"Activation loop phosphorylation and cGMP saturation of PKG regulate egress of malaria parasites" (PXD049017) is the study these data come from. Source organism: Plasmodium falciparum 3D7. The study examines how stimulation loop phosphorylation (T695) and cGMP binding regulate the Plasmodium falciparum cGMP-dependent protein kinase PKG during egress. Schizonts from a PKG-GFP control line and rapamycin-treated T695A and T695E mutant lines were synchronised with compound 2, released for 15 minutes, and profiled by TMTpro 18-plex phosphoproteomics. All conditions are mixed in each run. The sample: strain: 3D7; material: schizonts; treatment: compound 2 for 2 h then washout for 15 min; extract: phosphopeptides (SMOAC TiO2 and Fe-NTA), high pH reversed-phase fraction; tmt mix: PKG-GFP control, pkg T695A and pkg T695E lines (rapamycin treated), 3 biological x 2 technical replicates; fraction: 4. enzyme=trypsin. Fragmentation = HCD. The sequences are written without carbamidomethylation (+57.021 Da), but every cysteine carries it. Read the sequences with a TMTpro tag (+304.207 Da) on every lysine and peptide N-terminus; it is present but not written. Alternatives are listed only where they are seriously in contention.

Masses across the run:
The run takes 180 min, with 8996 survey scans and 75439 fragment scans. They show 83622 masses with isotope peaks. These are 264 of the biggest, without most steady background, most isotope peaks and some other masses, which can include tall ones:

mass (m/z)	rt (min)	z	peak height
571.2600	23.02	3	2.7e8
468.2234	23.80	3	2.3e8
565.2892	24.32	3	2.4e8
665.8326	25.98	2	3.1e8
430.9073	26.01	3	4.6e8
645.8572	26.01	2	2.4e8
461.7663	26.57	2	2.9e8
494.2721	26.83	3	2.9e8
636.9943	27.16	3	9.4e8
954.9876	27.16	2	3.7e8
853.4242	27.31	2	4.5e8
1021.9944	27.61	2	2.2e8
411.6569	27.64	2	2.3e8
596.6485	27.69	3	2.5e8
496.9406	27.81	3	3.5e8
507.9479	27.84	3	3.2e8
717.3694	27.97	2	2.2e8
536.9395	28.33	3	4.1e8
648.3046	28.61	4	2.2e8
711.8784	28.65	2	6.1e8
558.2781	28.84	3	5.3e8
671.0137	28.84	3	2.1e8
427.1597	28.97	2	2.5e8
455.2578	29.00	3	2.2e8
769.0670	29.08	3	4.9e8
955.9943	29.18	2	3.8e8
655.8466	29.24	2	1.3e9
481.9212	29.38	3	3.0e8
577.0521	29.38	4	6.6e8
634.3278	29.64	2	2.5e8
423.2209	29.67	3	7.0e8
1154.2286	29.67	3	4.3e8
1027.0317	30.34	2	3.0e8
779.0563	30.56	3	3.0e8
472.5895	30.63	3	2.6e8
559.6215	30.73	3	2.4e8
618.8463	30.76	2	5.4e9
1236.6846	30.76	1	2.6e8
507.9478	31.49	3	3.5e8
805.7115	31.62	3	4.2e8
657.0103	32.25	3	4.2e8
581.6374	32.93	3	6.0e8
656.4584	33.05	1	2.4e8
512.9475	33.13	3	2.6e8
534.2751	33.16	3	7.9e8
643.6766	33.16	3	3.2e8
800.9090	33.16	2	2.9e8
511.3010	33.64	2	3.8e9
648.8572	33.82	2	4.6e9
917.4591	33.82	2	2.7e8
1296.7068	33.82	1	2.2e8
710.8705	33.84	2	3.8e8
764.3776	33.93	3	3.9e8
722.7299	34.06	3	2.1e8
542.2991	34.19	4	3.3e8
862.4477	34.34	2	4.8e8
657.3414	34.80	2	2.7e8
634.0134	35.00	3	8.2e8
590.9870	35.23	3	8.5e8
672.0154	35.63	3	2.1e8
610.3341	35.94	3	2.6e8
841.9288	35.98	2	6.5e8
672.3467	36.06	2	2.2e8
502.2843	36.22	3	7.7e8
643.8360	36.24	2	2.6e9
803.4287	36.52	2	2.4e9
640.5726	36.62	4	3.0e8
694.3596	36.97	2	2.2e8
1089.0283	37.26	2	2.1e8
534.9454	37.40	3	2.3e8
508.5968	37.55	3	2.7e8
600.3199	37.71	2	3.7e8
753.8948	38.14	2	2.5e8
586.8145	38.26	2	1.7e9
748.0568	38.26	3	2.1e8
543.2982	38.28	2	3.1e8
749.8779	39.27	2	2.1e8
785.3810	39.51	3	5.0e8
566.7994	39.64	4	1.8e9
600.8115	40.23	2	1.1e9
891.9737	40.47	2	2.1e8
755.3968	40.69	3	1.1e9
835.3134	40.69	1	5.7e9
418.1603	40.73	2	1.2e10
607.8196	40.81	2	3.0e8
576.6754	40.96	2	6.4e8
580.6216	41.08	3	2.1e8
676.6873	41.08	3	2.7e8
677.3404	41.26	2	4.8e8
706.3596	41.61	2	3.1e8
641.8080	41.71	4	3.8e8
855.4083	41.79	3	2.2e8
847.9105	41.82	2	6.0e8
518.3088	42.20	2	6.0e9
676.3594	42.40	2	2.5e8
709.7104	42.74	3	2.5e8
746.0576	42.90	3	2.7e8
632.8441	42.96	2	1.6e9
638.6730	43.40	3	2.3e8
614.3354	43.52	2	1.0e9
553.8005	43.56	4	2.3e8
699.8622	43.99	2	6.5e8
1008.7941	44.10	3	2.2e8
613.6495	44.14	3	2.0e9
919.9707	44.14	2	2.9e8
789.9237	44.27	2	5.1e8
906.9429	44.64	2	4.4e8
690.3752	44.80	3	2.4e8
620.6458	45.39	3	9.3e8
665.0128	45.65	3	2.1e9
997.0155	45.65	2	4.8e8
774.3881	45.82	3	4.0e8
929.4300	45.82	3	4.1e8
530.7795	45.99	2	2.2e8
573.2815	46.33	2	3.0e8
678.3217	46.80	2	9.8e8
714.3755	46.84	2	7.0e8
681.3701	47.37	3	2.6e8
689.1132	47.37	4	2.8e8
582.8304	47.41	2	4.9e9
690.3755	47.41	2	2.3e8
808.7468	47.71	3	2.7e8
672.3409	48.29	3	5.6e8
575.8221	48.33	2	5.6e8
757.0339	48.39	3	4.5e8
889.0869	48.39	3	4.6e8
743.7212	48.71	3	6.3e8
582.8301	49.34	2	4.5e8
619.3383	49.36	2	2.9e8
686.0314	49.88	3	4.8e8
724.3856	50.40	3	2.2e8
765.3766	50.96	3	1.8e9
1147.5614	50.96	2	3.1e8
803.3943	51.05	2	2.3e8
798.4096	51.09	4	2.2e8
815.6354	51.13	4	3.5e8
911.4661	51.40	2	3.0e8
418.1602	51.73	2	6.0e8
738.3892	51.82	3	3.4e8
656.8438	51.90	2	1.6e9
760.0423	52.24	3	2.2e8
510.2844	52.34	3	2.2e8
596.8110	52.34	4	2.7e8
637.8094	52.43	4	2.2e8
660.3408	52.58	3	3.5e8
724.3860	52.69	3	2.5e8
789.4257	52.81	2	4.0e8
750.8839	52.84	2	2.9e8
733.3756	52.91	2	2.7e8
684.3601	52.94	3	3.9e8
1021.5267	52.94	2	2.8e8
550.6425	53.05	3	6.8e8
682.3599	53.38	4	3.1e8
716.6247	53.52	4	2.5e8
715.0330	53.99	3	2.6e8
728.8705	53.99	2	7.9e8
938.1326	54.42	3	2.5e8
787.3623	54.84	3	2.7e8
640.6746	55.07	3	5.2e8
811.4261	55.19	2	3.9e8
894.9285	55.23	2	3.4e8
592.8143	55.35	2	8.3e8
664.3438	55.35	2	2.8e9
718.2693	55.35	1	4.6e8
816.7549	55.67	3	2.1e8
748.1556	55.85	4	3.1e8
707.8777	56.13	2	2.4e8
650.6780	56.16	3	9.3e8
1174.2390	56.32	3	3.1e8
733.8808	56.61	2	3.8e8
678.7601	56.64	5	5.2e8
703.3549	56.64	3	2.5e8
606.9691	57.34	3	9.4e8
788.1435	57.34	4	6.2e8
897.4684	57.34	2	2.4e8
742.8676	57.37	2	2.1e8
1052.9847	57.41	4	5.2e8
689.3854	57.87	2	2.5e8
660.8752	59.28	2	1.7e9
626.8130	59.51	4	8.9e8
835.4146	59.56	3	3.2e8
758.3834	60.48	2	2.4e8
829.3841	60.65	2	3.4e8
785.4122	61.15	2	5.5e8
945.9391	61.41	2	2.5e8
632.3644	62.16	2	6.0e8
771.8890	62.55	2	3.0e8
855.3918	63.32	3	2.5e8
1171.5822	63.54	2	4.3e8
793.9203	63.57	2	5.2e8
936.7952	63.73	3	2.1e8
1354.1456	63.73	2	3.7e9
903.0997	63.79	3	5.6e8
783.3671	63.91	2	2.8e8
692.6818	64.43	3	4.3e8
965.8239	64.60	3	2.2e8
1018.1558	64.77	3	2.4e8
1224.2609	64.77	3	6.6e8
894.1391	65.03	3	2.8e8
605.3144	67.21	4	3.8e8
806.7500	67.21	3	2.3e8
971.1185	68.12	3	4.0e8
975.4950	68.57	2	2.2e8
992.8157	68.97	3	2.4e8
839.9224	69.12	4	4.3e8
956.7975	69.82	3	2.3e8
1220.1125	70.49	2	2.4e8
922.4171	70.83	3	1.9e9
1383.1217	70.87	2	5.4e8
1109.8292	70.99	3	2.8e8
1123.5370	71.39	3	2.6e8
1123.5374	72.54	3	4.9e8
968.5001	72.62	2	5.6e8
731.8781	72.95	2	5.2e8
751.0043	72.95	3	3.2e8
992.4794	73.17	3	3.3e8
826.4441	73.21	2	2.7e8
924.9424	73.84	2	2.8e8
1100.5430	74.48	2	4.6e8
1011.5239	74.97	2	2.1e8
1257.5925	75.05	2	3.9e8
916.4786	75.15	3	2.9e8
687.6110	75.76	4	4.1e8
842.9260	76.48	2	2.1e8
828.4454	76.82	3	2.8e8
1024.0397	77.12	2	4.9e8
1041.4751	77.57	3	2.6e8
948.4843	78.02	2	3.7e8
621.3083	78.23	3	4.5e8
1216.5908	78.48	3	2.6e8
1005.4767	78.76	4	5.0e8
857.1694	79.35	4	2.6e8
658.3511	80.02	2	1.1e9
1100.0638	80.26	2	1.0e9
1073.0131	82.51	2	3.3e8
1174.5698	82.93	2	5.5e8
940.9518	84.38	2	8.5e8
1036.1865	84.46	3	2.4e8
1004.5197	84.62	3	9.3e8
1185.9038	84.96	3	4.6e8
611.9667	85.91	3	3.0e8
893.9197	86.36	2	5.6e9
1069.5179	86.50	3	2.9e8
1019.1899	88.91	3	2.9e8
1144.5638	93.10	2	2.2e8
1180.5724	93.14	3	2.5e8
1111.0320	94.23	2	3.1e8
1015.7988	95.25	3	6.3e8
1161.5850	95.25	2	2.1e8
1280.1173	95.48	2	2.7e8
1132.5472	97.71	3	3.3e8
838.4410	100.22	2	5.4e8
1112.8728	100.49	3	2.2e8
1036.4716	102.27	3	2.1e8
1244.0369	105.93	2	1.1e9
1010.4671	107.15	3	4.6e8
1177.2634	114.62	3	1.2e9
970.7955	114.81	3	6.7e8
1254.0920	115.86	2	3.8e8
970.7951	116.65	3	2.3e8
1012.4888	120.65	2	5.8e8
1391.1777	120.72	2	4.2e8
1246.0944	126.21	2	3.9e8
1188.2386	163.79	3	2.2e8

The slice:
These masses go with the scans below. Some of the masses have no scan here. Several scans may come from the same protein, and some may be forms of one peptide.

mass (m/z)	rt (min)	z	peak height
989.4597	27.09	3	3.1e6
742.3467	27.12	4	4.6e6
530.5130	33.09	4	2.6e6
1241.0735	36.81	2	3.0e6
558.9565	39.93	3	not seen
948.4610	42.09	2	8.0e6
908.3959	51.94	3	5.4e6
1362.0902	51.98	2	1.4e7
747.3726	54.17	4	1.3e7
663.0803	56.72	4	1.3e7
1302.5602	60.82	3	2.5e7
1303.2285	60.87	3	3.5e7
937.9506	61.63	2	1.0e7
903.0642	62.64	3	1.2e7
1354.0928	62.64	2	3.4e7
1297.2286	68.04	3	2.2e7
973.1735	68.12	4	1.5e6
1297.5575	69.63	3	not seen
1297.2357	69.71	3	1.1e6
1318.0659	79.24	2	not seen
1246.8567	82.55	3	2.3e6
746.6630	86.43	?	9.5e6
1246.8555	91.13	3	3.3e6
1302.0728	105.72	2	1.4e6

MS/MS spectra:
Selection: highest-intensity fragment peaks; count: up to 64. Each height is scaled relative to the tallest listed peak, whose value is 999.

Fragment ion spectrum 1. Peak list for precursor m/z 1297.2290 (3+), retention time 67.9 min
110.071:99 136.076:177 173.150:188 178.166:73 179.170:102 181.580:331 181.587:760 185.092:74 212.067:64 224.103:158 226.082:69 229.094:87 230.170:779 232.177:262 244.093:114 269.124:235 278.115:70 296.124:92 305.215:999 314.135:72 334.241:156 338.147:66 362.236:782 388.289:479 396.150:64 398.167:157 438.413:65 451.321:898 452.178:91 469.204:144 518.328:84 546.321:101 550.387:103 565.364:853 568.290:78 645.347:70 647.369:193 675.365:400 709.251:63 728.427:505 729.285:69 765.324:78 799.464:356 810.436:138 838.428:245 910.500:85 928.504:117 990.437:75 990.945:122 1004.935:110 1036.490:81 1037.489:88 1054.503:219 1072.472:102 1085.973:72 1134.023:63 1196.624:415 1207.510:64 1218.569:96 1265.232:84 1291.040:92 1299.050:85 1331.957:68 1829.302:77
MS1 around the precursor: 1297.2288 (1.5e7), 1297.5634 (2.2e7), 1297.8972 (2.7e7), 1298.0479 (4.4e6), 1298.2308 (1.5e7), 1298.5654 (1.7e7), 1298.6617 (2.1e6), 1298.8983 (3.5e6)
Peaks accounted for: 451.32 y1, 565.36 y2, 728.43 y3, 799.46 y4, 928.50 y5, 1196.62 y8, 362.24 b1, 546.32 b3, 675.37 b4, 838.43 b5, 1054.50 b7, 910.50 y5-H2O, 1036.49 b7-H2O, 334.24 a1, 518.33 a3, 647.37 a4, 810.44 a5, 185.09 internal-PS, 226.08 internal-EN-H2O, 229.09 internal-NN, 244.09 internal-EN, 269.12 internal-PGN, 278.12 internal-YN, 296.12 internal-PSE-H2O, 314.14 internal-PSE, 398.17 internal-PGNE, 469.20 internal-PGNEA, 136.08 Y immonium, 305.22 tag ion, 1037.49 b7-H2O isotope
Best match: GPSEYSEYNRNNMCYENNS(ph)PGNEAYNK
Confidence: fairly confident, 85%
Also possible: none of these (doubtful, 15%)
Source protein: Replication protein A1, large subunit (PF3D7_0409600, Q9U0J0)

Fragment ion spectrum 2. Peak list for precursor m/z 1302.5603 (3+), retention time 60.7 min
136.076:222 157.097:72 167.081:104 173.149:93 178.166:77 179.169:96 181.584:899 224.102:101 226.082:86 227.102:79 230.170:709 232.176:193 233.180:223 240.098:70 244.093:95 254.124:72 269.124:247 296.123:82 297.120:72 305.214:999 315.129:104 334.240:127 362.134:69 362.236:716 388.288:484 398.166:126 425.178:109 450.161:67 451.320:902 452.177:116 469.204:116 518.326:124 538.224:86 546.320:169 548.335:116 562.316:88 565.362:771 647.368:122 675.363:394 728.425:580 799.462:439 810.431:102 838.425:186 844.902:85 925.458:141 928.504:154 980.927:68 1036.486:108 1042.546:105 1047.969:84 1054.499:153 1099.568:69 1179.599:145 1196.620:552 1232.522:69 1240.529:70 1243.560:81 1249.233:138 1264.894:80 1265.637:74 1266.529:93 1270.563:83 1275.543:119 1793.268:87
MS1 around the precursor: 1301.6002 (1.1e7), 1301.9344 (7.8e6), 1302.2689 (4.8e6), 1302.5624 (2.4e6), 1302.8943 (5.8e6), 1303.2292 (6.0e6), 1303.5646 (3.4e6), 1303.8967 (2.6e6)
Against scan 1, the neutral mass is about 15.99 Da heavier. The peaks in common include scan 1's b5, b7, y1, y2, y3, y4, y5 and y8.
Peaks accounted for: 451.32 y1, 565.36 y2, 728.43 y3, 799.46 y4, 928.50 y5, 1042.55 y6, 1099.57 y7, 1196.62 y8, 362.24 b1, 546.32 b3, 675.36 b4, 838.43 b5, 925.46 b6, 1054.50 b7, 548.34 y2-NH3, 1179.60 y8-NH3, 1265.64 y9-H3PO4, 1036.49 b7-H2O, 334.24 a1, 518.33 a3, 647.37 a4, 810.43 a5, 226.08 internal-EN-H2O, 244.09 internal-EN, 269.12 internal-PGN, 297.12 internal-NEA-H2O, 315.13 internal-NEA, 398.17 internal-PGNE, 469.20 internal-PGNEA, 136.08 Y immonium, 305.21 tag ion
Best match: GPSEYSEYNRNNM(ox)CYENNS(ph)PGNEAYNK
Confidence: confident, 98%
Source protein: Replication protein A1, large subunit (PF3D7_0409600, Q9U0J0)

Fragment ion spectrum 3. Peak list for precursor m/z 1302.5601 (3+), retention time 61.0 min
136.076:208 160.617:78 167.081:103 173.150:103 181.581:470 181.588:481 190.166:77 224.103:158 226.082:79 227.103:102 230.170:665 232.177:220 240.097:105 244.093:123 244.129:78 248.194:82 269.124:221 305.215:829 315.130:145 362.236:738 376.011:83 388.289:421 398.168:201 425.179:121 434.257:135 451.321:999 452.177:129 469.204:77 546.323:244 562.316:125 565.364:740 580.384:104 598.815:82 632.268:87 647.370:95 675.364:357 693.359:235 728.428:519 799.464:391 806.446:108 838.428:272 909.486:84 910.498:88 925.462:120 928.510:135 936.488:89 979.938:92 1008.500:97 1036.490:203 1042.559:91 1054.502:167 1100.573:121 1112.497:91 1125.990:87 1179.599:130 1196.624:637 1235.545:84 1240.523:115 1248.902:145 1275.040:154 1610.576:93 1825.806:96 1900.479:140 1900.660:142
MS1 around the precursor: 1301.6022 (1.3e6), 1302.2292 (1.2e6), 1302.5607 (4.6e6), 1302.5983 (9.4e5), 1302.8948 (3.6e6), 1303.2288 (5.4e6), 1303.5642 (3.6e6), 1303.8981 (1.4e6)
Same precursor as scan 2 and at about the same time. The peaks in common include scan 2's b7, y1, y2, y3, y4, y5, y6 and y8.
Peaks accounted for: 451.32 y1, 565.36 y2, 728.43 y3, 799.46 y4, 928.51 y5, 1042.56 y6, 1196.62 y8, 598.82 y8²⁺, 362.24 b1, 546.32 b3, 675.36 b4, 838.43 b5, 925.46 b6, 1054.50 b7, 910.50 y5-H2O, 1179.60 y8-NH3, 1036.49 b7-H2O, 647.37 a4, 226.08 internal-EN-H2O, 244.09 internal-EN, 269.12 internal-PGN, 315.13 internal-NEA, 398.17 internal-PGNE, 469.20 internal-PGNEA, 632.27 internal-PGNEAY, 136.08 Y immonium, 305.22 tag ion
Best match: GPSEYSEYNRNNM(ox)CYENNS(ph)PGNEAYNK
Confidence: fairly confident, 95%
Source protein: Replication protein A1, large subunit (PF3D7_0409600, Q9U0J0)

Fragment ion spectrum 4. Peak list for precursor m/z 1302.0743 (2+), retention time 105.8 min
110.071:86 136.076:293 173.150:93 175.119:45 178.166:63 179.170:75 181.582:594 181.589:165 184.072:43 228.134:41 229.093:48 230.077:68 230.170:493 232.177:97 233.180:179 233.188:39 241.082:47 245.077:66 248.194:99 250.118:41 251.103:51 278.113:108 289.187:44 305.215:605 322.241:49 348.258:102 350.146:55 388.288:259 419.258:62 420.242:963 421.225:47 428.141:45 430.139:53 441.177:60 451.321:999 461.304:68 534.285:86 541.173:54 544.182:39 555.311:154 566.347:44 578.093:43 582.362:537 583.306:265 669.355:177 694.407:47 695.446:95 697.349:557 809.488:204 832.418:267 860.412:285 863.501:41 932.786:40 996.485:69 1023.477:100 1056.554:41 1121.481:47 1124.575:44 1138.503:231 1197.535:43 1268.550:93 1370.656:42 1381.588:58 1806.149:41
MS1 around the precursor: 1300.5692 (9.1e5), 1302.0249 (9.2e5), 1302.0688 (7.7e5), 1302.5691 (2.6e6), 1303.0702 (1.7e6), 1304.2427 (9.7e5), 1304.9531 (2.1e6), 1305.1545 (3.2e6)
Peaks accounted for: 451.32 y1, 582.36 y2, 695.45 y3, 809.49 y4, 420.24 b1, 583.31 b2, 697.35 b3, 860.41 b4, 1023.48 b5, 1138.50 b6, 1381.59 b8, 1124.58 y7-H3PO4, 1121.48 b6-NH3, 555.31 a2, 669.36 a3, 832.42 a4, 228.13 internal-NI, 230.08 internal-DN, 245.08 internal-DE, 250.12 internal-YN-CO, 278.11 internal-YN, 441.18 internal-YNY, 136.08 Y immonium, 305.22 tag ion
Best match: DYNYYDENS(ph)MDNIMK
Confidence: confident, 99%
Source protein: Replication protein A1, large subunit (PF3D7_0409600, Q9U0J0)

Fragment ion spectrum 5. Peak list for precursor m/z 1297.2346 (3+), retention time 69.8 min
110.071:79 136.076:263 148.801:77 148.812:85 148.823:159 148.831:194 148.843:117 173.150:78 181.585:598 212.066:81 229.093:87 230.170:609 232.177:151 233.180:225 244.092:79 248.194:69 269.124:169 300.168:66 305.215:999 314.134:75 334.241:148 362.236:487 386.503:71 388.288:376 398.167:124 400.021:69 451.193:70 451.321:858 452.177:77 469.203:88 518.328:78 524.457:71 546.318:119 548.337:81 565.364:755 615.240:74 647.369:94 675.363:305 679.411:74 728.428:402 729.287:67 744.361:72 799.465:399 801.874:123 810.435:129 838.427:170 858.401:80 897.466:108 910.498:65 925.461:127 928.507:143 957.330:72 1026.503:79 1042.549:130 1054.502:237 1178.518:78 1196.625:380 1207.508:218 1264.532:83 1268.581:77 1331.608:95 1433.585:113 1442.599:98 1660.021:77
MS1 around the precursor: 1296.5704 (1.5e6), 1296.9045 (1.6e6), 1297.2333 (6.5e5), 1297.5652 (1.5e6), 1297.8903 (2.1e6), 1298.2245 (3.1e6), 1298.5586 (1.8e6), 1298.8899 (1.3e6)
The same precursor as scan 1, but 2 min later. Recurring here: scan 1's b5, b7, y1, y2, y3, y4, y5 and y8.
Peaks accounted for: 451.32 y1, 565.36 y2, 728.43 y3, 799.47 y4, 928.51 y5, 1042.55 y6, 1196.63 y8, 362.24 b1, 546.32 b3, 675.36 b4, 838.43 b5, 925.46 b6, 1054.50 b7, 1331.61 b9, 744.36 b10²⁺, 858.40 b12²⁺, 548.34 y2-NH3, 910.50 y5-H2O, 334.24 a1, 518.33 a3, 647.37 a4, 810.44 a5, 897.47 a6, 1026.50 a7, 229.09 internal-NN, 244.09 internal-EN, 269.12 internal-PGN, 314.13 internal-PSE, 398.17 internal-PGNE, 469.20 internal-PGNEA, 136.08 Y immonium, 305.22 tag ion
Best match: GPSEYSEYNRNNMCYENNS(ph)PGNEAYNK
Confidence: fairly confident, 95%
Source protein: Replication protein A1, large subunit (PF3D7_0409600, Q9U0J0)

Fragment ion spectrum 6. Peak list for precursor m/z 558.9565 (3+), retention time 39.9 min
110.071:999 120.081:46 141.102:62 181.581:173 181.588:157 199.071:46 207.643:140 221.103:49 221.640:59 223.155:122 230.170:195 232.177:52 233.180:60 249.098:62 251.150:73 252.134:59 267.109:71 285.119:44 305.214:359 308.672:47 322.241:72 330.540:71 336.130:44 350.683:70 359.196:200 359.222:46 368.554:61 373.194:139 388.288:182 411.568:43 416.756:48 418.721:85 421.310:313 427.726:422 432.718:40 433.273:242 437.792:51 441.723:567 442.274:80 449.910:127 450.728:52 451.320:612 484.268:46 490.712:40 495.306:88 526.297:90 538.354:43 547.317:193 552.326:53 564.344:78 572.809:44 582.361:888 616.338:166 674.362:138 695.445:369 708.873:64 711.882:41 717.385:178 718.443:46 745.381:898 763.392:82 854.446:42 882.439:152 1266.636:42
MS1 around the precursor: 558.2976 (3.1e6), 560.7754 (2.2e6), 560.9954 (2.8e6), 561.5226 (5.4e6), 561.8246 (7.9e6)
Peaks accounted for: 451.32 y1, 582.36 y2, 695.45 y3, 416.76 y4²⁺, 433.27 b1, 547.32 b2, 490.71 b5²⁺, 572.81 y7-H3PO4²⁺, 616.34 b3-H3PO4, 745.38 b4-H3PO4, 882.44 b5-H3PO4, 441.72 b5-H3PO4²⁺, 526.30 p-H3PO4³⁺, 223.16 internal-HI-CO, 249.10 internal-EH-H2O, 251.15 internal-HI, 267.11 internal-EH, 110.07 H immonium, 305.21 tag ion
Best match: QNS(ph)EHIMK
Confidence: confident, 99%
Source protein: Replication protein A1, large subunit (PF3D7_0409600, Q9U0J0)

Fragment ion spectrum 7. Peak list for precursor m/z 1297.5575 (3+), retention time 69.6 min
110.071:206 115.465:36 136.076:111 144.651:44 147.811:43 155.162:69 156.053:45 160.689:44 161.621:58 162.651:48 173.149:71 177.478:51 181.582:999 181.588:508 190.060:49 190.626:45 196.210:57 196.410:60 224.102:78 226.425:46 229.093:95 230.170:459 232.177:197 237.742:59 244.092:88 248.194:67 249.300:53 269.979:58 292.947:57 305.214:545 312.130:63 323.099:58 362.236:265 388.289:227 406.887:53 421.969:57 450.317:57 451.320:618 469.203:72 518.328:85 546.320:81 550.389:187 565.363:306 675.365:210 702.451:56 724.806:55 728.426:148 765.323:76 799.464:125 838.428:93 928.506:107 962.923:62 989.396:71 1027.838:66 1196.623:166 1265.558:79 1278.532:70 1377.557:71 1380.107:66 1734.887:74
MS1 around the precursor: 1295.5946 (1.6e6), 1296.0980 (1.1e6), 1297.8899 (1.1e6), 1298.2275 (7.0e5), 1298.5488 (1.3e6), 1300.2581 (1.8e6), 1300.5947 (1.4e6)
Peaks accounted for: 451.32 y1, 565.36 y2, 728.43 y3, 799.46 y4, 928.51 y5, 1196.62 y8, 362.24 b1, 546.32 b3, 675.37 b4, 838.43 b5, 518.33 a3, 469.20 internal-PGNEA, 136.08 Y immonium, 305.21 tag ion
Best match: GPSEYS(ph)EYN(deam)RNNMCYENNSPGNEAYNK
Confidence: doubtful, 15%
Also possible: GPSEYS(ph)EYNRNNMCYEN(deam)NSPGNEAYNK (doubtful, 15%); GPSEYS(ph)EYNRN(deam)NMCYENNSPGNEAYNK (doubtful, 15%); GPSEYS(ph)EYNRNNMCYENN(deam)SPGNEAYNK (doubtful, 15%); none of these (tentative, 40%)
Source protein: Replication protein A1, large subunit (PF3D7_0409600, Q9U0J0), if the peptide is right

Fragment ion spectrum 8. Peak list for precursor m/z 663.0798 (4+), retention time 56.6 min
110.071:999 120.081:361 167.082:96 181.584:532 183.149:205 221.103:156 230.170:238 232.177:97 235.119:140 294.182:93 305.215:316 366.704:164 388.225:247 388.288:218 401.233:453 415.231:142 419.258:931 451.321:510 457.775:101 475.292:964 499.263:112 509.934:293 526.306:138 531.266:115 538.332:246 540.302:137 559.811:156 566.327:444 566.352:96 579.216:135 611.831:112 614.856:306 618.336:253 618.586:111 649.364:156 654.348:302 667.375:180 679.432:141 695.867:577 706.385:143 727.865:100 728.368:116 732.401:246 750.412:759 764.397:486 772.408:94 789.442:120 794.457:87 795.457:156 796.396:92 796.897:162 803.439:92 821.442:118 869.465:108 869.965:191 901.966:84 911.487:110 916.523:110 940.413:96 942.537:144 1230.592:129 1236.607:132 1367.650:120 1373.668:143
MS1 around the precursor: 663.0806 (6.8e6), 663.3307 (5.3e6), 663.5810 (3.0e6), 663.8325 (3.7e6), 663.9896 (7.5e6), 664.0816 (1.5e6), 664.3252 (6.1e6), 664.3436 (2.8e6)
Peaks accounted for: 451.32 y1, 566.35 y2, 679.43 y3, 475.29 y5²⁺, 654.35 y8²⁺, 727.87 y9²⁺, 796.40 y10²⁺, 531.27 y10³⁺, 419.26 b1, 566.33 b2, 667.38 b3, 695.87 y9-CH4SO²⁺, 764.40 y10-CH4SO²⁺, 649.36 b3-H2O, 750.41 b4-H3PO4, 538.33 a2, 499.26 internal-DNRI, 110.07 H immonium, 120.08 F immonium, 305.22 tag ion, 728.37 y9²⁺ isotope, 796.90 y10²⁺ isotope
Best match: NFTT(ph)PIHM(ox)NEDNRIDK
Confidence: confident, 98%
Source protein: Replication protein A1, large subunit (PF3D7_0409600, Q9U0J0)

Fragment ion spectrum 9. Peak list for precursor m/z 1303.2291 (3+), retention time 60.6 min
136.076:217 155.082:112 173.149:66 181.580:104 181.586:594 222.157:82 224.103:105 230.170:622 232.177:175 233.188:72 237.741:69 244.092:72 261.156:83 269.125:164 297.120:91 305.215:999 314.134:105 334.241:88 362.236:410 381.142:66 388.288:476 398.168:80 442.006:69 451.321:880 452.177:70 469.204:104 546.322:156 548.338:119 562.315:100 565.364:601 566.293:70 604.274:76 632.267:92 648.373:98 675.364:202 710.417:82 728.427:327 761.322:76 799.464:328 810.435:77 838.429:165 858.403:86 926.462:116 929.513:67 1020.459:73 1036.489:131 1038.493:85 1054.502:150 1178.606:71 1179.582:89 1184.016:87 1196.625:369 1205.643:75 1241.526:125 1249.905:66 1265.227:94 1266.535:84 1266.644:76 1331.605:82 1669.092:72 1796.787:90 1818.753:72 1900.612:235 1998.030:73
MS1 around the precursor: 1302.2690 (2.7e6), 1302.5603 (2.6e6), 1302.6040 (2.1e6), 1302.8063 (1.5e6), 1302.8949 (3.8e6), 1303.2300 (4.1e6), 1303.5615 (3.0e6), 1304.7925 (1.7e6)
Peaks accounted for: 451.32 y1, 565.36 y2, 728.43 y3, 799.46 y4, 1196.63 y8, 362.24 b1, 546.32 b3, 675.36 b4, 838.43 b5, 1054.50 b7, 1331.61 b9, 858.40 b12²⁺, 548.34 y2-NH3, 710.42 y3-H2O, 1178.61 y8-H2O, 1036.49 b7-H2O, 334.24 a1, 810.44 a5, 155.08 internal-PG, 244.09 internal-EN, 269.13 internal-PGN, 314.13 internal-PSE, 398.17 internal-PGNE, 469.20 internal-PGNEA, 632.27 internal-PGNEAY, 136.08 Y immonium, 305.22 tag ion
Best match: GPSEYSEYNRNNM(ox)CYENNS(ph)PGNEAYNK picked at isotope +2
Confidence: fairly confident, 85%
Also possible: none of these (doubtful, 15%)
Source protein: Replication protein A1, large subunit (PF3D7_0409600, Q9U0J0)

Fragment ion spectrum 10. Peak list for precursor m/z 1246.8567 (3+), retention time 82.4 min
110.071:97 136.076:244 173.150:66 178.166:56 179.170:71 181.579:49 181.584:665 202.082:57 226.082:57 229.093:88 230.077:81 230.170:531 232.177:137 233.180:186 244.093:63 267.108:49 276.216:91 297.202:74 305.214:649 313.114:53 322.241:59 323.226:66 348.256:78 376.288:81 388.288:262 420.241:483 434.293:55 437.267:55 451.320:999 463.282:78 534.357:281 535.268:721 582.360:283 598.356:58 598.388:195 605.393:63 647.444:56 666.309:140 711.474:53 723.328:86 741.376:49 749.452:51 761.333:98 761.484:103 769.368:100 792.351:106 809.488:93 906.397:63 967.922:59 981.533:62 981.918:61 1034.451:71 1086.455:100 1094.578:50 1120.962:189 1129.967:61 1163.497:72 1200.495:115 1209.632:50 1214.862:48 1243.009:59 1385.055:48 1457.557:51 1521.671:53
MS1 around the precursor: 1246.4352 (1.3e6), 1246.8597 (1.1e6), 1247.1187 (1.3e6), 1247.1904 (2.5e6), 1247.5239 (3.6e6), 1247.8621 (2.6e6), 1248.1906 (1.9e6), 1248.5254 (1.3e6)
Compared with scan 4, this peptide measures about 1135.41 Da heavier. Recurring here: scan 4's b1, y1, y2 and y4.
Peaks accounted for: 451.32 y1, 582.36 y2, 809.49 y4, 420.24 b1, 535.27 b2, 666.31 b3, 723.33 b4, 434.29 y1-NH3, 1094.58 y7-CH4SO, 792.35 b5-H3PO4, 906.40 b6-H3PO4, 1034.45 b7-H3PO4, 1163.50 b8-H3PO4, 761.33 b11-H3PO4²⁺, 136.08 Y immonium, 305.21 tag ion
Best match: DDMGS(ph)NQESRDYNYYDENSM(ox)DNIMK
Confidence: confident, 99%
Source protein: Replication protein A1, large subunit (PF3D7_0409600, Q9U0J0)

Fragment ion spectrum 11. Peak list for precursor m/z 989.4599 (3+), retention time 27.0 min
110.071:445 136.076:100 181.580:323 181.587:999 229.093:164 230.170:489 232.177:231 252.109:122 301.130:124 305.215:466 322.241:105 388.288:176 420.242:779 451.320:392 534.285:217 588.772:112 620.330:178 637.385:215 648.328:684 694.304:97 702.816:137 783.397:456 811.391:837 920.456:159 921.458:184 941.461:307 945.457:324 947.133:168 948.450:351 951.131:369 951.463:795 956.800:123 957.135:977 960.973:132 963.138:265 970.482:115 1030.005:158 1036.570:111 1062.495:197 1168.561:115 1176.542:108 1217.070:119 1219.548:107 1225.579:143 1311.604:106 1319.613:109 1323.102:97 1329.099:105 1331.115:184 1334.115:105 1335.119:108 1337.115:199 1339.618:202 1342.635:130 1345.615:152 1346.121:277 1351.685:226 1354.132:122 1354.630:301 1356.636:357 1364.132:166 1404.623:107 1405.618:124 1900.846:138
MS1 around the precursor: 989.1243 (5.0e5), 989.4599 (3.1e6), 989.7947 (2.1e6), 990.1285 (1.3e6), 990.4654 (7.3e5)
Peaks accounted for: 451.32 y1, 637.39 y3, 420.24 b1, 534.29 b2, 648.33 b3, 811.39 b4, 948.45 b5, 1062.50 b6, 1176.54 b7, 588.77 b7²⁺, 1404.62 b9, 702.82 b9²⁺, 1036.57 y7-H3PO4, 1351.69 y10-H3PO4, 960.97 y15-H3PO4²⁺, 694.30 b9-NH3²⁺, 620.33 a3, 783.40 a4, 920.46 a5, 956.80 p-H3PO4³⁺, 110.07 H immonium, 136.08 Y immonium, 305.22 tag ion, 921.46 a5 isotope, 1405.62 b9 isotope
Best match: DNNYHNNNNINNSSSS(ph)RGEK
Confidence: tentative, 40%
Also possible: DNNYHNNNNINNSSS(ph)SRGEK (doubtful, 35%); DNNYHNNNNINNSS(ph)SSRGEK (doubtful, 20%)
The doubt is over which residue is modified.
Source protein: Replication protein A1, large subunit (PF3D7_0409600, Q9U0J0)

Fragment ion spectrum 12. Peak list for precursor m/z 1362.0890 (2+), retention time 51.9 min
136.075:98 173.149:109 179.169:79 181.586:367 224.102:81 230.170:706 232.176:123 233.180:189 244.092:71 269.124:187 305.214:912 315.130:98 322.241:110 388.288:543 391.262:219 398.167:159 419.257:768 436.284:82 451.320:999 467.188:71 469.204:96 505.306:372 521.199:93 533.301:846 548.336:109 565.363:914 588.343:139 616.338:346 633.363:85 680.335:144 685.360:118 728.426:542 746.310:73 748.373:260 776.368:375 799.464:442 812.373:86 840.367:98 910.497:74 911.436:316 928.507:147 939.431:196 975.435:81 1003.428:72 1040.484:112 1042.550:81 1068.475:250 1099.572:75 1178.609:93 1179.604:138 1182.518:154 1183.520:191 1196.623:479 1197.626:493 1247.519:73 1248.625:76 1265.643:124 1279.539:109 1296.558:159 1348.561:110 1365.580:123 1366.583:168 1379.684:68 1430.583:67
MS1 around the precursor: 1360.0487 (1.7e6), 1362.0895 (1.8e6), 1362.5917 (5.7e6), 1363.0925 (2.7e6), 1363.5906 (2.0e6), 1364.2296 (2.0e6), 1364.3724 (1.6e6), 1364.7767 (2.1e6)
Against scan 3, this peptide measures about 1182.50 Da lighter. The peaks in common include that scan's y1, y2, y3, y4, y5, y6 and y8.
Peaks accounted for: 451.32 y1, 565.36 y2, 728.43 y3, 799.46 y4, 928.51 y5, 1042.55 y6, 1099.57 y7, 1196.62 y8, 419.26 b1, 533.30 b2, 680.34 b3, 840.37 b4, 1003.43 b5, 548.34 y2-NH3, 910.50 y5-H2O, 1178.61 y8-H2O, 1179.60 y8-NH3, 1265.64 y9-H3PO4, 1379.68 y10-H3PO4, 616.34 b3-CH4SO, 776.37 b4-CH4SO, 939.43 b5-CH4SO, 1068.48 b6-CH4SO, 1182.52 b7-CH4SO, 1296.56 b8-CH4SO, 391.26 a1, 505.31 a2, 812.37 a4, 975.44 a5, 244.09 internal-EN, 269.12 internal-PGN, 315.13 internal-NEA, 398.17 internal-PGNE, 469.20 internal-PGNEA, 521.20 internal-YENN, 136.08 Y immonium, 305.21 tag ion, 1183.52 b7-CH4SO isotope, 1197.63 y8 isotope
Best match: NNM(ox)CYENNS(ph)PGNEAYNK
Confidence: confident, 99%
Source protein: Replication protein A1, large subunit (PF3D7_0409600, Q9U0J0)

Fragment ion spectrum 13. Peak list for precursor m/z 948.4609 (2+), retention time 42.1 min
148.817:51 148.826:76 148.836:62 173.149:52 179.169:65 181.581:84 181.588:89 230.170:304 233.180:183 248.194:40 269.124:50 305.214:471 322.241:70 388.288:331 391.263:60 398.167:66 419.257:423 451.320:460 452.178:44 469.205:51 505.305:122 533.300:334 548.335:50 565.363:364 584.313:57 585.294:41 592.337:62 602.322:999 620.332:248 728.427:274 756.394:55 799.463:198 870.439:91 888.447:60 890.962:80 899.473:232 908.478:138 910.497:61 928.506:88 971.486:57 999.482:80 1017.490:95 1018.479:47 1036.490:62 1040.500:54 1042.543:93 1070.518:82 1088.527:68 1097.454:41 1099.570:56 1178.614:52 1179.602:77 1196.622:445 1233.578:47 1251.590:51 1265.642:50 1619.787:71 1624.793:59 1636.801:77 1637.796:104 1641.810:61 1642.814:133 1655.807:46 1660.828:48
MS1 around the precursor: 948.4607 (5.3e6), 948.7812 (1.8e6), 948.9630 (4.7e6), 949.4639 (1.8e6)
Against scan 1, this peptide measures about 1993.76 Da lighter. Shared peaks include scan 1's y1, y2, y3, y4, y5 and y8.
Peaks accounted for: 451.32 y1, 565.36 y2, 728.43 y3, 799.46 y4, 928.51 y5, 1042.54 y6, 1099.57 y7, 1196.62 y8, 419.26 b1, 533.30 b2, 1097.45 b7, 548.34 y2-NH3, 910.50 y5-H2O, 1178.61 y8-H2O, 1179.60 y8-NH3, 1265.64 y9-H3PO4, 602.32 b3-H3PO4, 756.39 b5-H3PO4, 870.44 b6-H3PO4, 999.48 b7-H3PO4, 1070.52 b8-H3PO4, 1233.58 b9-H3PO4, 391.26 a1, 505.31 a2, 899.47 p-H3PO4²⁺, 269.12 internal-PGN, 398.17 internal-PGNE, 469.21 internal-PGNEA, 305.21 tag ion
Best match: NNS(ph)PGNEAYNK
Confidence: confident, 99%
Source protein: Replication protein A1, large subunit (PF3D7_0409600, Q9U0J0)

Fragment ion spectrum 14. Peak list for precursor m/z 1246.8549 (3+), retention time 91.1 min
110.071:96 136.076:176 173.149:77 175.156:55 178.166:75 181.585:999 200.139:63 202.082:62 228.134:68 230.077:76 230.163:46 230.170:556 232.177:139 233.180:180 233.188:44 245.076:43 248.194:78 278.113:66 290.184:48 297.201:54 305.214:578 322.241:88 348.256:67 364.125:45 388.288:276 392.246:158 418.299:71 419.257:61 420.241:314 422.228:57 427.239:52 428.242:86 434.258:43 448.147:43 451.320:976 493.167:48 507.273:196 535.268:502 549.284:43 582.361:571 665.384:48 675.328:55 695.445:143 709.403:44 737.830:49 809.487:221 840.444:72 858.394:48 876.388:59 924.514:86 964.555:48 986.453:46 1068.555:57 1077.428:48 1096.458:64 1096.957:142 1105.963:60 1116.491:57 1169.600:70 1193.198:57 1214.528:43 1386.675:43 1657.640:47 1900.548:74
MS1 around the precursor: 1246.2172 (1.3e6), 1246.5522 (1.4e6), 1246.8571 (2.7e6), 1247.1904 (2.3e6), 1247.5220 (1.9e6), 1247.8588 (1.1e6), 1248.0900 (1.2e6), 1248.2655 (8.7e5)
Peaks accounted for: 451.32 y1, 582.36 y2, 695.45 y3, 809.49 y4, 924.51 y5, 420.24 b1, 535.27 b2, 392.25 a1, 507.27 a2, 136.08 Y immonium, 305.21 tag ion
Best match: DDMGS(ph)NQESRDYNYYDENSM(ox)DNIMK
Confidence: doubtful, 35%
Also possible: DDM(ox)GS(ph)NQESRDYNYYDENSMDNIMK (doubtful, 35%); DDM(ox)GSNQESRDYNYYDENS(ph)MDNIMK (doubtful, 5%); none of these (doubtful, 25%)
The doubt is over which residue is modified.
Source protein: Replication protein A1, large subunit (PF3D7_0409600, Q9U0J0), if the peptide is right

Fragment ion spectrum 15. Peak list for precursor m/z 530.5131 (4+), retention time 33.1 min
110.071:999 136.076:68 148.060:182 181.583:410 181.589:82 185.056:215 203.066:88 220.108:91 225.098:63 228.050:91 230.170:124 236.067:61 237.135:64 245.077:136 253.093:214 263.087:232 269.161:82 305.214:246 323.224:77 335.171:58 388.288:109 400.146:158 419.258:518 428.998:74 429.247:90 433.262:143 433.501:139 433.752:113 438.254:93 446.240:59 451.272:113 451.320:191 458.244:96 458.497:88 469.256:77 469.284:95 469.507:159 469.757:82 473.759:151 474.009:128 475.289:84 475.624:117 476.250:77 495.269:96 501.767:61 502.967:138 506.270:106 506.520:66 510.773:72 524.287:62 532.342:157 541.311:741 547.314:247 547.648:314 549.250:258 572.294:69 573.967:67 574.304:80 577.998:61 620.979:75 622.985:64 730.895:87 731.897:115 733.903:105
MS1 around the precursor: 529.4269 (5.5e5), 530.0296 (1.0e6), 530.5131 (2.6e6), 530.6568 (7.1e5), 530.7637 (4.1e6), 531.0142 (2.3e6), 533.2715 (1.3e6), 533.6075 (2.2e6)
Peaks accounted for: 148.06 y1, 263.09 y2, 400.15 y3, 419.26 b1, 532.34 b2, 573.97 b9³⁺, 245.08 y2-H2O, 110.07 H immonium, 305.21 tag ion, 574.30 b9³⁺ isotope
Best match: NLTS(ph)KRDTDHDE
Confidence: tentative, 40%
Also possible: NLTSKRDT(ph)DHDE (doubtful, 25%); NLT(ph)SKRDTDHDE (doubtful, 20%)
The doubt is over which residue is modified.
Source protein: Replication protein A1, large subunit (PF3D7_0409600, Q9U0J0)

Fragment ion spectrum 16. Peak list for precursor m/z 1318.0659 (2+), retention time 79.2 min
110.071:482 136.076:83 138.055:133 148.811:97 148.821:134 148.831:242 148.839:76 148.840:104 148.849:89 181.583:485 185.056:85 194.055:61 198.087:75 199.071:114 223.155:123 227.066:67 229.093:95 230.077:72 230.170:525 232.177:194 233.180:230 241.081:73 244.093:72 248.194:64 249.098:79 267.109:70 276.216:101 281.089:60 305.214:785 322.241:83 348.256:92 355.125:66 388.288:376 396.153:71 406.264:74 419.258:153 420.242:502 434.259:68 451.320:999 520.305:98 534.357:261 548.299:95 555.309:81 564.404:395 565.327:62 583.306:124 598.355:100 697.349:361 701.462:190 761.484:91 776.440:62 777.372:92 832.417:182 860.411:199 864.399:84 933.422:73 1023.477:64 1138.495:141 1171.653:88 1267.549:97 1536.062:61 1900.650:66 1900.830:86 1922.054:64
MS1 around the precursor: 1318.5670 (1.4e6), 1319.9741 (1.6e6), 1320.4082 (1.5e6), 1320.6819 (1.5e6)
Relative to scan 4, this peptide measures about 31.98 Da heavier. The peaks in common include that scan's b1, b2, b3, b4, b5, b6 and y1.
Peaks accounted for: 451.32 y1, 598.36 y2, 420.24 b1, 583.31 b2, 697.35 b3, 860.41 b4, 1023.48 b5, 1138.50 b6, 1267.55 b7, 534.36 y2-CH4SO, 761.48 y4-CH4SO, 555.31 a2, 832.42 a4, 136.08 Y immonium, 305.21 tag ion
Best match: DYNYYDENS(ph)M(ox)DNIM(ox)K
Confidence: confident, 99%
Source protein: Replication protein A1, large subunit (PF3D7_0409600, Q9U0J0)

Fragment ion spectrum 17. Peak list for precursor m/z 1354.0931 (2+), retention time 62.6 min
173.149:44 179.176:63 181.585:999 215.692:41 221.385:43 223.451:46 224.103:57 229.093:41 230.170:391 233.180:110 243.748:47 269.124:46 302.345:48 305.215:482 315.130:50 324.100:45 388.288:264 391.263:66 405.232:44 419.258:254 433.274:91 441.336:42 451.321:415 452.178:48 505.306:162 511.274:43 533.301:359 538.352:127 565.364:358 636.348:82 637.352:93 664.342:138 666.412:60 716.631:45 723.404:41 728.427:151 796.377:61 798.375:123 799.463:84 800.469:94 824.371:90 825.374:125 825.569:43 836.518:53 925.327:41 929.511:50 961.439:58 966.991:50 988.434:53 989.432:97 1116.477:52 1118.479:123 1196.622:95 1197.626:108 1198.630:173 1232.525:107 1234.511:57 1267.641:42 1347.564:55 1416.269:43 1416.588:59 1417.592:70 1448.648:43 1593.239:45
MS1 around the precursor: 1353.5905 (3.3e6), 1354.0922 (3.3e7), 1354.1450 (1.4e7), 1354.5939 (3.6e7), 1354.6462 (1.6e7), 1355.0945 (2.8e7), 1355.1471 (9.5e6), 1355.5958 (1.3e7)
Against scan 12, this peptide measures about 15.99 Da lighter. The peaks in common include scan 12's b1, b2, y1, y2, y3, y4 and y8. Moved by the same mass: scan 12's b3 to 664.34, b4 to 824.37.
Peaks accounted for: 451.32 y1, 565.36 y2, 728.43 y3, 799.46 y4, 1196.62 y8, 419.26 b1, 533.30 b2, 664.34 b3, 824.37 b4, 1116.48 b6, 391.26 a1, 505.31 a2, 636.35 a3, 796.38 a4, 269.12 internal-PGN, 315.13 internal-NEA, 305.22 tag ion, 1197.63 y8 isotope
Best match: NNMCYENNS(ph)PGNEAYNK
Confidence: confident, 98%
Source protein: Replication protein A1, large subunit (PF3D7_0409600, Q9U0J0)

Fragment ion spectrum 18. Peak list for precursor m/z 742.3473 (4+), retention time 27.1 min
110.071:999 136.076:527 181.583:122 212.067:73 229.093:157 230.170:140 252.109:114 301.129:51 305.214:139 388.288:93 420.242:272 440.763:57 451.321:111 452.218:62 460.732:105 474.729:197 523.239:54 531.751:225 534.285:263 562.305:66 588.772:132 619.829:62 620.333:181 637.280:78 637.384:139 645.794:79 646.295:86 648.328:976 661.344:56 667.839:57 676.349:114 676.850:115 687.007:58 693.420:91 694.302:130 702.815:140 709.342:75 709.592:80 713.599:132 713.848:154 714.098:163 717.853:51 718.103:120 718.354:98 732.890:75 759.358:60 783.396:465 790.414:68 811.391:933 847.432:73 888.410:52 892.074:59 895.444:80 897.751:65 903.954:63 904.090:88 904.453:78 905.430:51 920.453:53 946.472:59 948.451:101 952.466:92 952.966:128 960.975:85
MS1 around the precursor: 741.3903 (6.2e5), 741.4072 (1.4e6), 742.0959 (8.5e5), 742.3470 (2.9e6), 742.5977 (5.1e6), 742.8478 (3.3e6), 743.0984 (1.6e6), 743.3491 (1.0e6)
Peaks accounted for: 451.32 y1, 637.38 y3, 440.76 y5²⁺, 420.24 b1, 534.29 b2, 648.33 b3, 811.39 b4, 948.45 b5, 474.73 b5²⁺, 531.75 b6²⁺, 588.77 b7²⁺, 645.79 b8²⁺, 702.82 b9²⁺, 759.36 b10²⁺, 562.31 y8-H3PO4²⁺, 676.35 y10-H3PO4²⁺, 732.89 y11-H3PO4²⁺, 903.95 y14-H3PO4²⁺, 960.98 y15-H3PO4²⁺, 523.24 b6-NH3²⁺, 637.28 b8-NH3²⁺, 694.30 b9-NH3²⁺, 620.33 a3, 783.40 a4, 920.45 a5, 717.85 p-H3PO4⁴⁺, 229.09 internal-NN, 252.11 internal-HN, 301.13 internal-YH, 110.07 H immonium, 136.08 Y immonium, 305.21 tag ion, 646.30 b8²⁺ isotope, 676.85 y10-H3PO4²⁺ isotope, 718.10 p-H3PO4⁴⁺ isotope, 718.35 p-H3PO4⁴⁺ 2nd isotope, 904.45 y14-H3PO4²⁺ isotope
Best match: DNNYHNNNNINNSSS(ph)SRGEK
Confidence: doubtful, 35%
Also possible: DNNYHNNNNINNS(ph)SSSRGEK (doubtful, 30%); DNNYHNNNNINNSS(ph)SSRGEK (doubtful, 25%); DNNYHNNNNINNSSSS(ph)RGEK (doubtful, 5%)
The doubt is over which residue is modified.
Source protein: Replication protein A1, large subunit (PF3D7_0409600, Q9U0J0)

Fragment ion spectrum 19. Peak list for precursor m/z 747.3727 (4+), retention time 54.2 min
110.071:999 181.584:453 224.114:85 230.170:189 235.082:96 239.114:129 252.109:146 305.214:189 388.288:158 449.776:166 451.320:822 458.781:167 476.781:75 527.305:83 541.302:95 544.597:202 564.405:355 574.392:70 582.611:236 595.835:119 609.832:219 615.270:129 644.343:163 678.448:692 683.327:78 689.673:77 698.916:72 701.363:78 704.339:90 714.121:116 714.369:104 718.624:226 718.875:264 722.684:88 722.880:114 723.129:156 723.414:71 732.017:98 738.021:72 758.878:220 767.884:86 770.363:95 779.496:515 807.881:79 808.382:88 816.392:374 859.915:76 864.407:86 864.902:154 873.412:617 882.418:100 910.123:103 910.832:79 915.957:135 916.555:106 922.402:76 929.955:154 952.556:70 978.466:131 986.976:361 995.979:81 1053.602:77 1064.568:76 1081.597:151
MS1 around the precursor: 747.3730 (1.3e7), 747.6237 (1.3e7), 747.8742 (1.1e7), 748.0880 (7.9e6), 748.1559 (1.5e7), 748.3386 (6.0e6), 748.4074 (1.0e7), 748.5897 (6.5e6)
Peaks accounted for: 451.32 y1, 564.41 y2, 678.45 y3, 779.50 y4, 916.56 y5, 458.78 y5²⁺, 1081.60 b6, 541.30 b6²⁺, 609.83 b7²⁺, 922.40 b12²⁺, 615.27 b12³⁺, 449.78 y5-H2O²⁺, 1064.57 b6-NH3, 644.34 b8-H3PO4²⁺, 701.36 b9-H3PO4²⁺, 758.88 b10-H3PO4²⁺, 816.39 b11-H3PO4²⁺, 873.41 b12-H3PO4²⁺, 929.96 b13-H3PO4²⁺, 986.98 b14-H3PO4²⁺, 1053.60 a6, 722.88 p-H3PO4⁴⁺, 224.11 internal-NH-CO, 239.11 internal-TH, 252.11 internal-NH, 110.07 H immonium, 305.21 tag ion, 723.13 p-H3PO4⁴⁺ isotope
Best match: LRENYTHS(ph)NDDNINHTNIK
Confidence: confident, 99%
Source protein: Replication protein A1, large subunit (PF3D7_0409600, Q9U0J0)

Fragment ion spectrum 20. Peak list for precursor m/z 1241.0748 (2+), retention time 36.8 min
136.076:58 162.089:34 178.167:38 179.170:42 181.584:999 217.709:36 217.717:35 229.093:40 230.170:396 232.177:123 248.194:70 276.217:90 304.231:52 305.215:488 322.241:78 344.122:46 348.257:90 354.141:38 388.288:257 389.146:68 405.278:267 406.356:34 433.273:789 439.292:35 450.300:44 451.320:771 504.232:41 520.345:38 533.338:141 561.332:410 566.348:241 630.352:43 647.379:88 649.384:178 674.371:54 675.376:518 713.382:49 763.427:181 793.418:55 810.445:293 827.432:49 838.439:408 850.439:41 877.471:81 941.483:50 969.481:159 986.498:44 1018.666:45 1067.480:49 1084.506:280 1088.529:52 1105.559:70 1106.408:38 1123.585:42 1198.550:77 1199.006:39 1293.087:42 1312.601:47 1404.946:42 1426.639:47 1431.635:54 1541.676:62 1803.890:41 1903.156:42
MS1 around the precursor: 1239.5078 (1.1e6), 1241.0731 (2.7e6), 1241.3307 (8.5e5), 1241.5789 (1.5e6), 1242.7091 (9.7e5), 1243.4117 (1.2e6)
Peaks accounted for: 451.32 y1, 566.35 y2, 713.38 y3, 827.43 y4, 433.27 b1, 561.33 b2, 675.38 b3, 838.44 b4, 969.48 b5, 1084.51 b6, 1198.55 b7, 1312.60 b8, 1426.64 b9, 649.38 y3-CH4SO, 763.43 y4-CH4SO, 877.47 y5-CH4SO, 1105.56 y7-CH4SO, 1067.48 b6-NH3, 405.28 a1, 533.34 a2, 647.38 a3, 810.45 a4, 941.48 a5, 229.09 internal-NN, 344.12 internal-DNN, 136.08 Y immonium, 305.22 tag ion
Best match: QQNYMDNNNNNNM(ox)DK
Confidence: confident, 99%
Source protein: Replication protein A1, large subunit (PF3D7_0409600, Q9U0J0)

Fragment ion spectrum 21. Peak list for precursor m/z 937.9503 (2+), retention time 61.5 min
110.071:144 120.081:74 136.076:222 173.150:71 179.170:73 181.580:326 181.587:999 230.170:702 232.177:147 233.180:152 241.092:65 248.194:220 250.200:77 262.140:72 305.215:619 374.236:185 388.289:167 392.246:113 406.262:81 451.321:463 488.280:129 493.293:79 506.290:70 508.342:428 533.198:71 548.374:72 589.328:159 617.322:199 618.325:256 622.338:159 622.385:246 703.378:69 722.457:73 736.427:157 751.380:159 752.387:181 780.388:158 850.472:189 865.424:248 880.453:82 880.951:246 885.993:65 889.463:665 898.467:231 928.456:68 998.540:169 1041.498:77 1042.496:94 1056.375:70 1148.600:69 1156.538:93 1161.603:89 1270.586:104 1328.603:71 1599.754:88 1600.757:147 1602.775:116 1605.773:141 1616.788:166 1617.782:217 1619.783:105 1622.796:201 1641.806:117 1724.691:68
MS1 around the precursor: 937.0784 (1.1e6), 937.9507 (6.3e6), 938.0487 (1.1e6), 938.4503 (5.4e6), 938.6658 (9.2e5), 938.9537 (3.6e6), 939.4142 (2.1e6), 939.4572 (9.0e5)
Peaks accounted for: 451.32 y1, 508.34 y2, 622.39 y3, 736.43 y4, 850.47 y5, 488.28 b2-H3PO4, 617.32 b3-H3PO4, 780.39 b4-H3PO4, 1041.50 b6-H3PO4, 120.08 F immonium, 136.08 Y immonium, 305.22 tag ion, 1042.50 b6-H3PO4 isotope
Best match: S(ph)NEYFNNNGK
Confidence: confident, 99%
Source protein: Replication protein A1, large subunit (PF3D7_0409600, Q9U0J0)

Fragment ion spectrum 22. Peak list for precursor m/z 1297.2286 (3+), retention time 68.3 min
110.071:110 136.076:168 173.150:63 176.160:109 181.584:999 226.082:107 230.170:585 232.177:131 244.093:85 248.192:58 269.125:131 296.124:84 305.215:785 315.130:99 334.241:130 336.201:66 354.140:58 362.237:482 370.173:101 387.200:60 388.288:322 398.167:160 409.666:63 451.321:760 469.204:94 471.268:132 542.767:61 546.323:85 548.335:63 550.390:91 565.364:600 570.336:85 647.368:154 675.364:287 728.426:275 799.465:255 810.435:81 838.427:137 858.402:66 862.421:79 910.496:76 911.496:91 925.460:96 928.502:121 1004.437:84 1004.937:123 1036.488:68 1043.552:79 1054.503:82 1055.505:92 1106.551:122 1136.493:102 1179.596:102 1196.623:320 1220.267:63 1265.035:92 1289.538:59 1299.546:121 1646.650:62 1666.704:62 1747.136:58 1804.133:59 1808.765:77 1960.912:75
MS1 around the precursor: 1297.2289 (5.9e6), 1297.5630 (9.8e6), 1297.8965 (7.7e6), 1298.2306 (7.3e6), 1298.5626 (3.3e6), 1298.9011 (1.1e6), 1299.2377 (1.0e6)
The same precursor as scan 1 and at about the same time. Shared peaks include that scan's b5, b7, y1, y2, y3, y4, y5 and y8.
Peaks accounted for: 451.32 y1, 565.36 y2, 728.43 y3, 799.47 y4, 928.50 y5, 1196.62 y8, 362.24 b1, 546.32 b3, 675.36 b4, 838.43 b5, 925.46 b6, 1054.50 b7, 858.40 b12²⁺, 548.34 y2-NH3, 910.50 y5-H2O, 1179.60 y8-NH3, 1036.49 b7-H2O, 334.24 a1, 647.37 a4, 810.44 a5, 226.08 internal-EN-H2O, 244.09 internal-EN, 269.13 internal-PGN, 315.13 internal-NEA, 398.17 internal-PGNE, 469.20 internal-PGNEA, 136.08 Y immonium, 305.22 tag ion, 1055.51 b7 isotope
Best match: GPSEYSEYNRNNMCYENNS(ph)PGNEAYNK
Confidence: fairly confident, 95%
Source protein: Replication protein A1, large subunit (PF3D7_0409600, Q9U0J0)

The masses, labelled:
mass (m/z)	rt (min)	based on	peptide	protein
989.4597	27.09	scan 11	DNNYHNNNNINNSSSS(ph)RGEK (site uncertain)	Replication protein A1, large subunit (Q9U0J0)
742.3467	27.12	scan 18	DNNYHNNNNINNSSS(ph)SRGEK (site uncertain)	Replication protein A1, large subunit (Q9U0J0)
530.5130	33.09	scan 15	NLTS(ph)KRDTDHDE (site uncertain)	Replication protein A1, large subunit (Q9U0J0)
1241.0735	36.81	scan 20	QQNYMDNNNNNNM(ox)DK	Replication protein A1, large subunit (Q9U0J0)
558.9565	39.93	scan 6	QNS(ph)EHIMK	Replication protein A1, large subunit (Q9U0J0)
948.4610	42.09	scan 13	NNS(ph)PGNEAYNK	Replication protein A1, large subunit (Q9U0J0)
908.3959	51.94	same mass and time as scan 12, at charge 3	NNM(ox)CYENNS(ph)PGNEAYNK	Replication protein A1, large subunit (Q9U0J0)
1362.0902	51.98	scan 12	NNM(ox)CYENNS(ph)PGNEAYNK	Replication protein A1, large subunit (Q9U0J0)
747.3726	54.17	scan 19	LRENYTHS(ph)NDDNINHTNIK	Replication protein A1, large subunit (Q9U0J0)
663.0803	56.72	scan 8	NFTT(ph)PIHM(ox)NEDNRIDK	Replication protein A1, large subunit (Q9U0J0)
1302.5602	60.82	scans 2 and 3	GPSEYSEYNRNNM(ox)CYENNS(ph)PGNEAYNK	Replication protein A1, large subunit (Q9U0J0)
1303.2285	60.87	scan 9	GPSEYSEYNRNNM(ox)CYENNS(ph)PGNEAYNK picked at isotope +2	Replication protein A1, large subunit (Q9U0J0)
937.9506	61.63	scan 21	S(ph)NEYFNNNGK	Replication protein A1, large subunit (Q9U0J0)
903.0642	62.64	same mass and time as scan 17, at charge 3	NNMCYENNS(ph)PGNEAYNK	Replication protein A1, large subunit (Q9U0J0)
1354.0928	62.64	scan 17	NNMCYENNS(ph)PGNEAYNK	Replication protein A1, large subunit (Q9U0J0)
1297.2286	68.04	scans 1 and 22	GPSEYSEYNRNNMCYENNS(ph)PGNEAYNK	Replication protein A1, large subunit (Q9U0J0)
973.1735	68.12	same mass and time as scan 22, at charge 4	GPSEYSEYNRNNMCYENNS(ph)PGNEAYNK	Replication protein A1, large subunit (Q9U0J0)
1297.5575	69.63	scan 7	GPSEYS(ph)EYN(deam)RNNMCYENNSPGNEAYNK (only a guess)	Replication protein A1, large subunit (Q9U0J0), if the peptide is right
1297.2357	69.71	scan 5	GPSEYSEYNRNNMCYENNS(ph)PGNEAYNK	Replication protein A1, large subunit (Q9U0J0)
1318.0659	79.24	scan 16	DYNYYDENS(ph)M(ox)DNIM(ox)K	Replication protein A1, large subunit (Q9U0J0)
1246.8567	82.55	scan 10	DDMGS(ph)NQESRDYNYYDENSM(ox)DNIMK	Replication protein A1, large subunit (Q9U0J0)
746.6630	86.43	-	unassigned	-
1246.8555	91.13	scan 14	DDMGS(ph)NQESRDYNYYDENSM(ox)DNIMK (only a guess)	Replication protein A1, large subunit (Q9U0J0), if the peptide is right
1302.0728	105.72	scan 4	DYNYYDENS(ph)MDNIMK	Replication protein A1, large subunit (Q9U0J0)

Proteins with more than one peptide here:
- Scans 1, 2, 3, 4, 5, 6, 8, 9, 10, 11, 12, 13, 15, 16, 17, 18, 19, 20, 21 and 22: 12 peptides of Replication protein A1, large subunit (PF3D7_0409600, Q9U0J0). These scans cover residues 214-232, 240-259, 269-278, 288-295, 301-331, 375-401, 625-649 and 1134-1145 of its 1145 residues. Scans 7 and 14 may belong here too.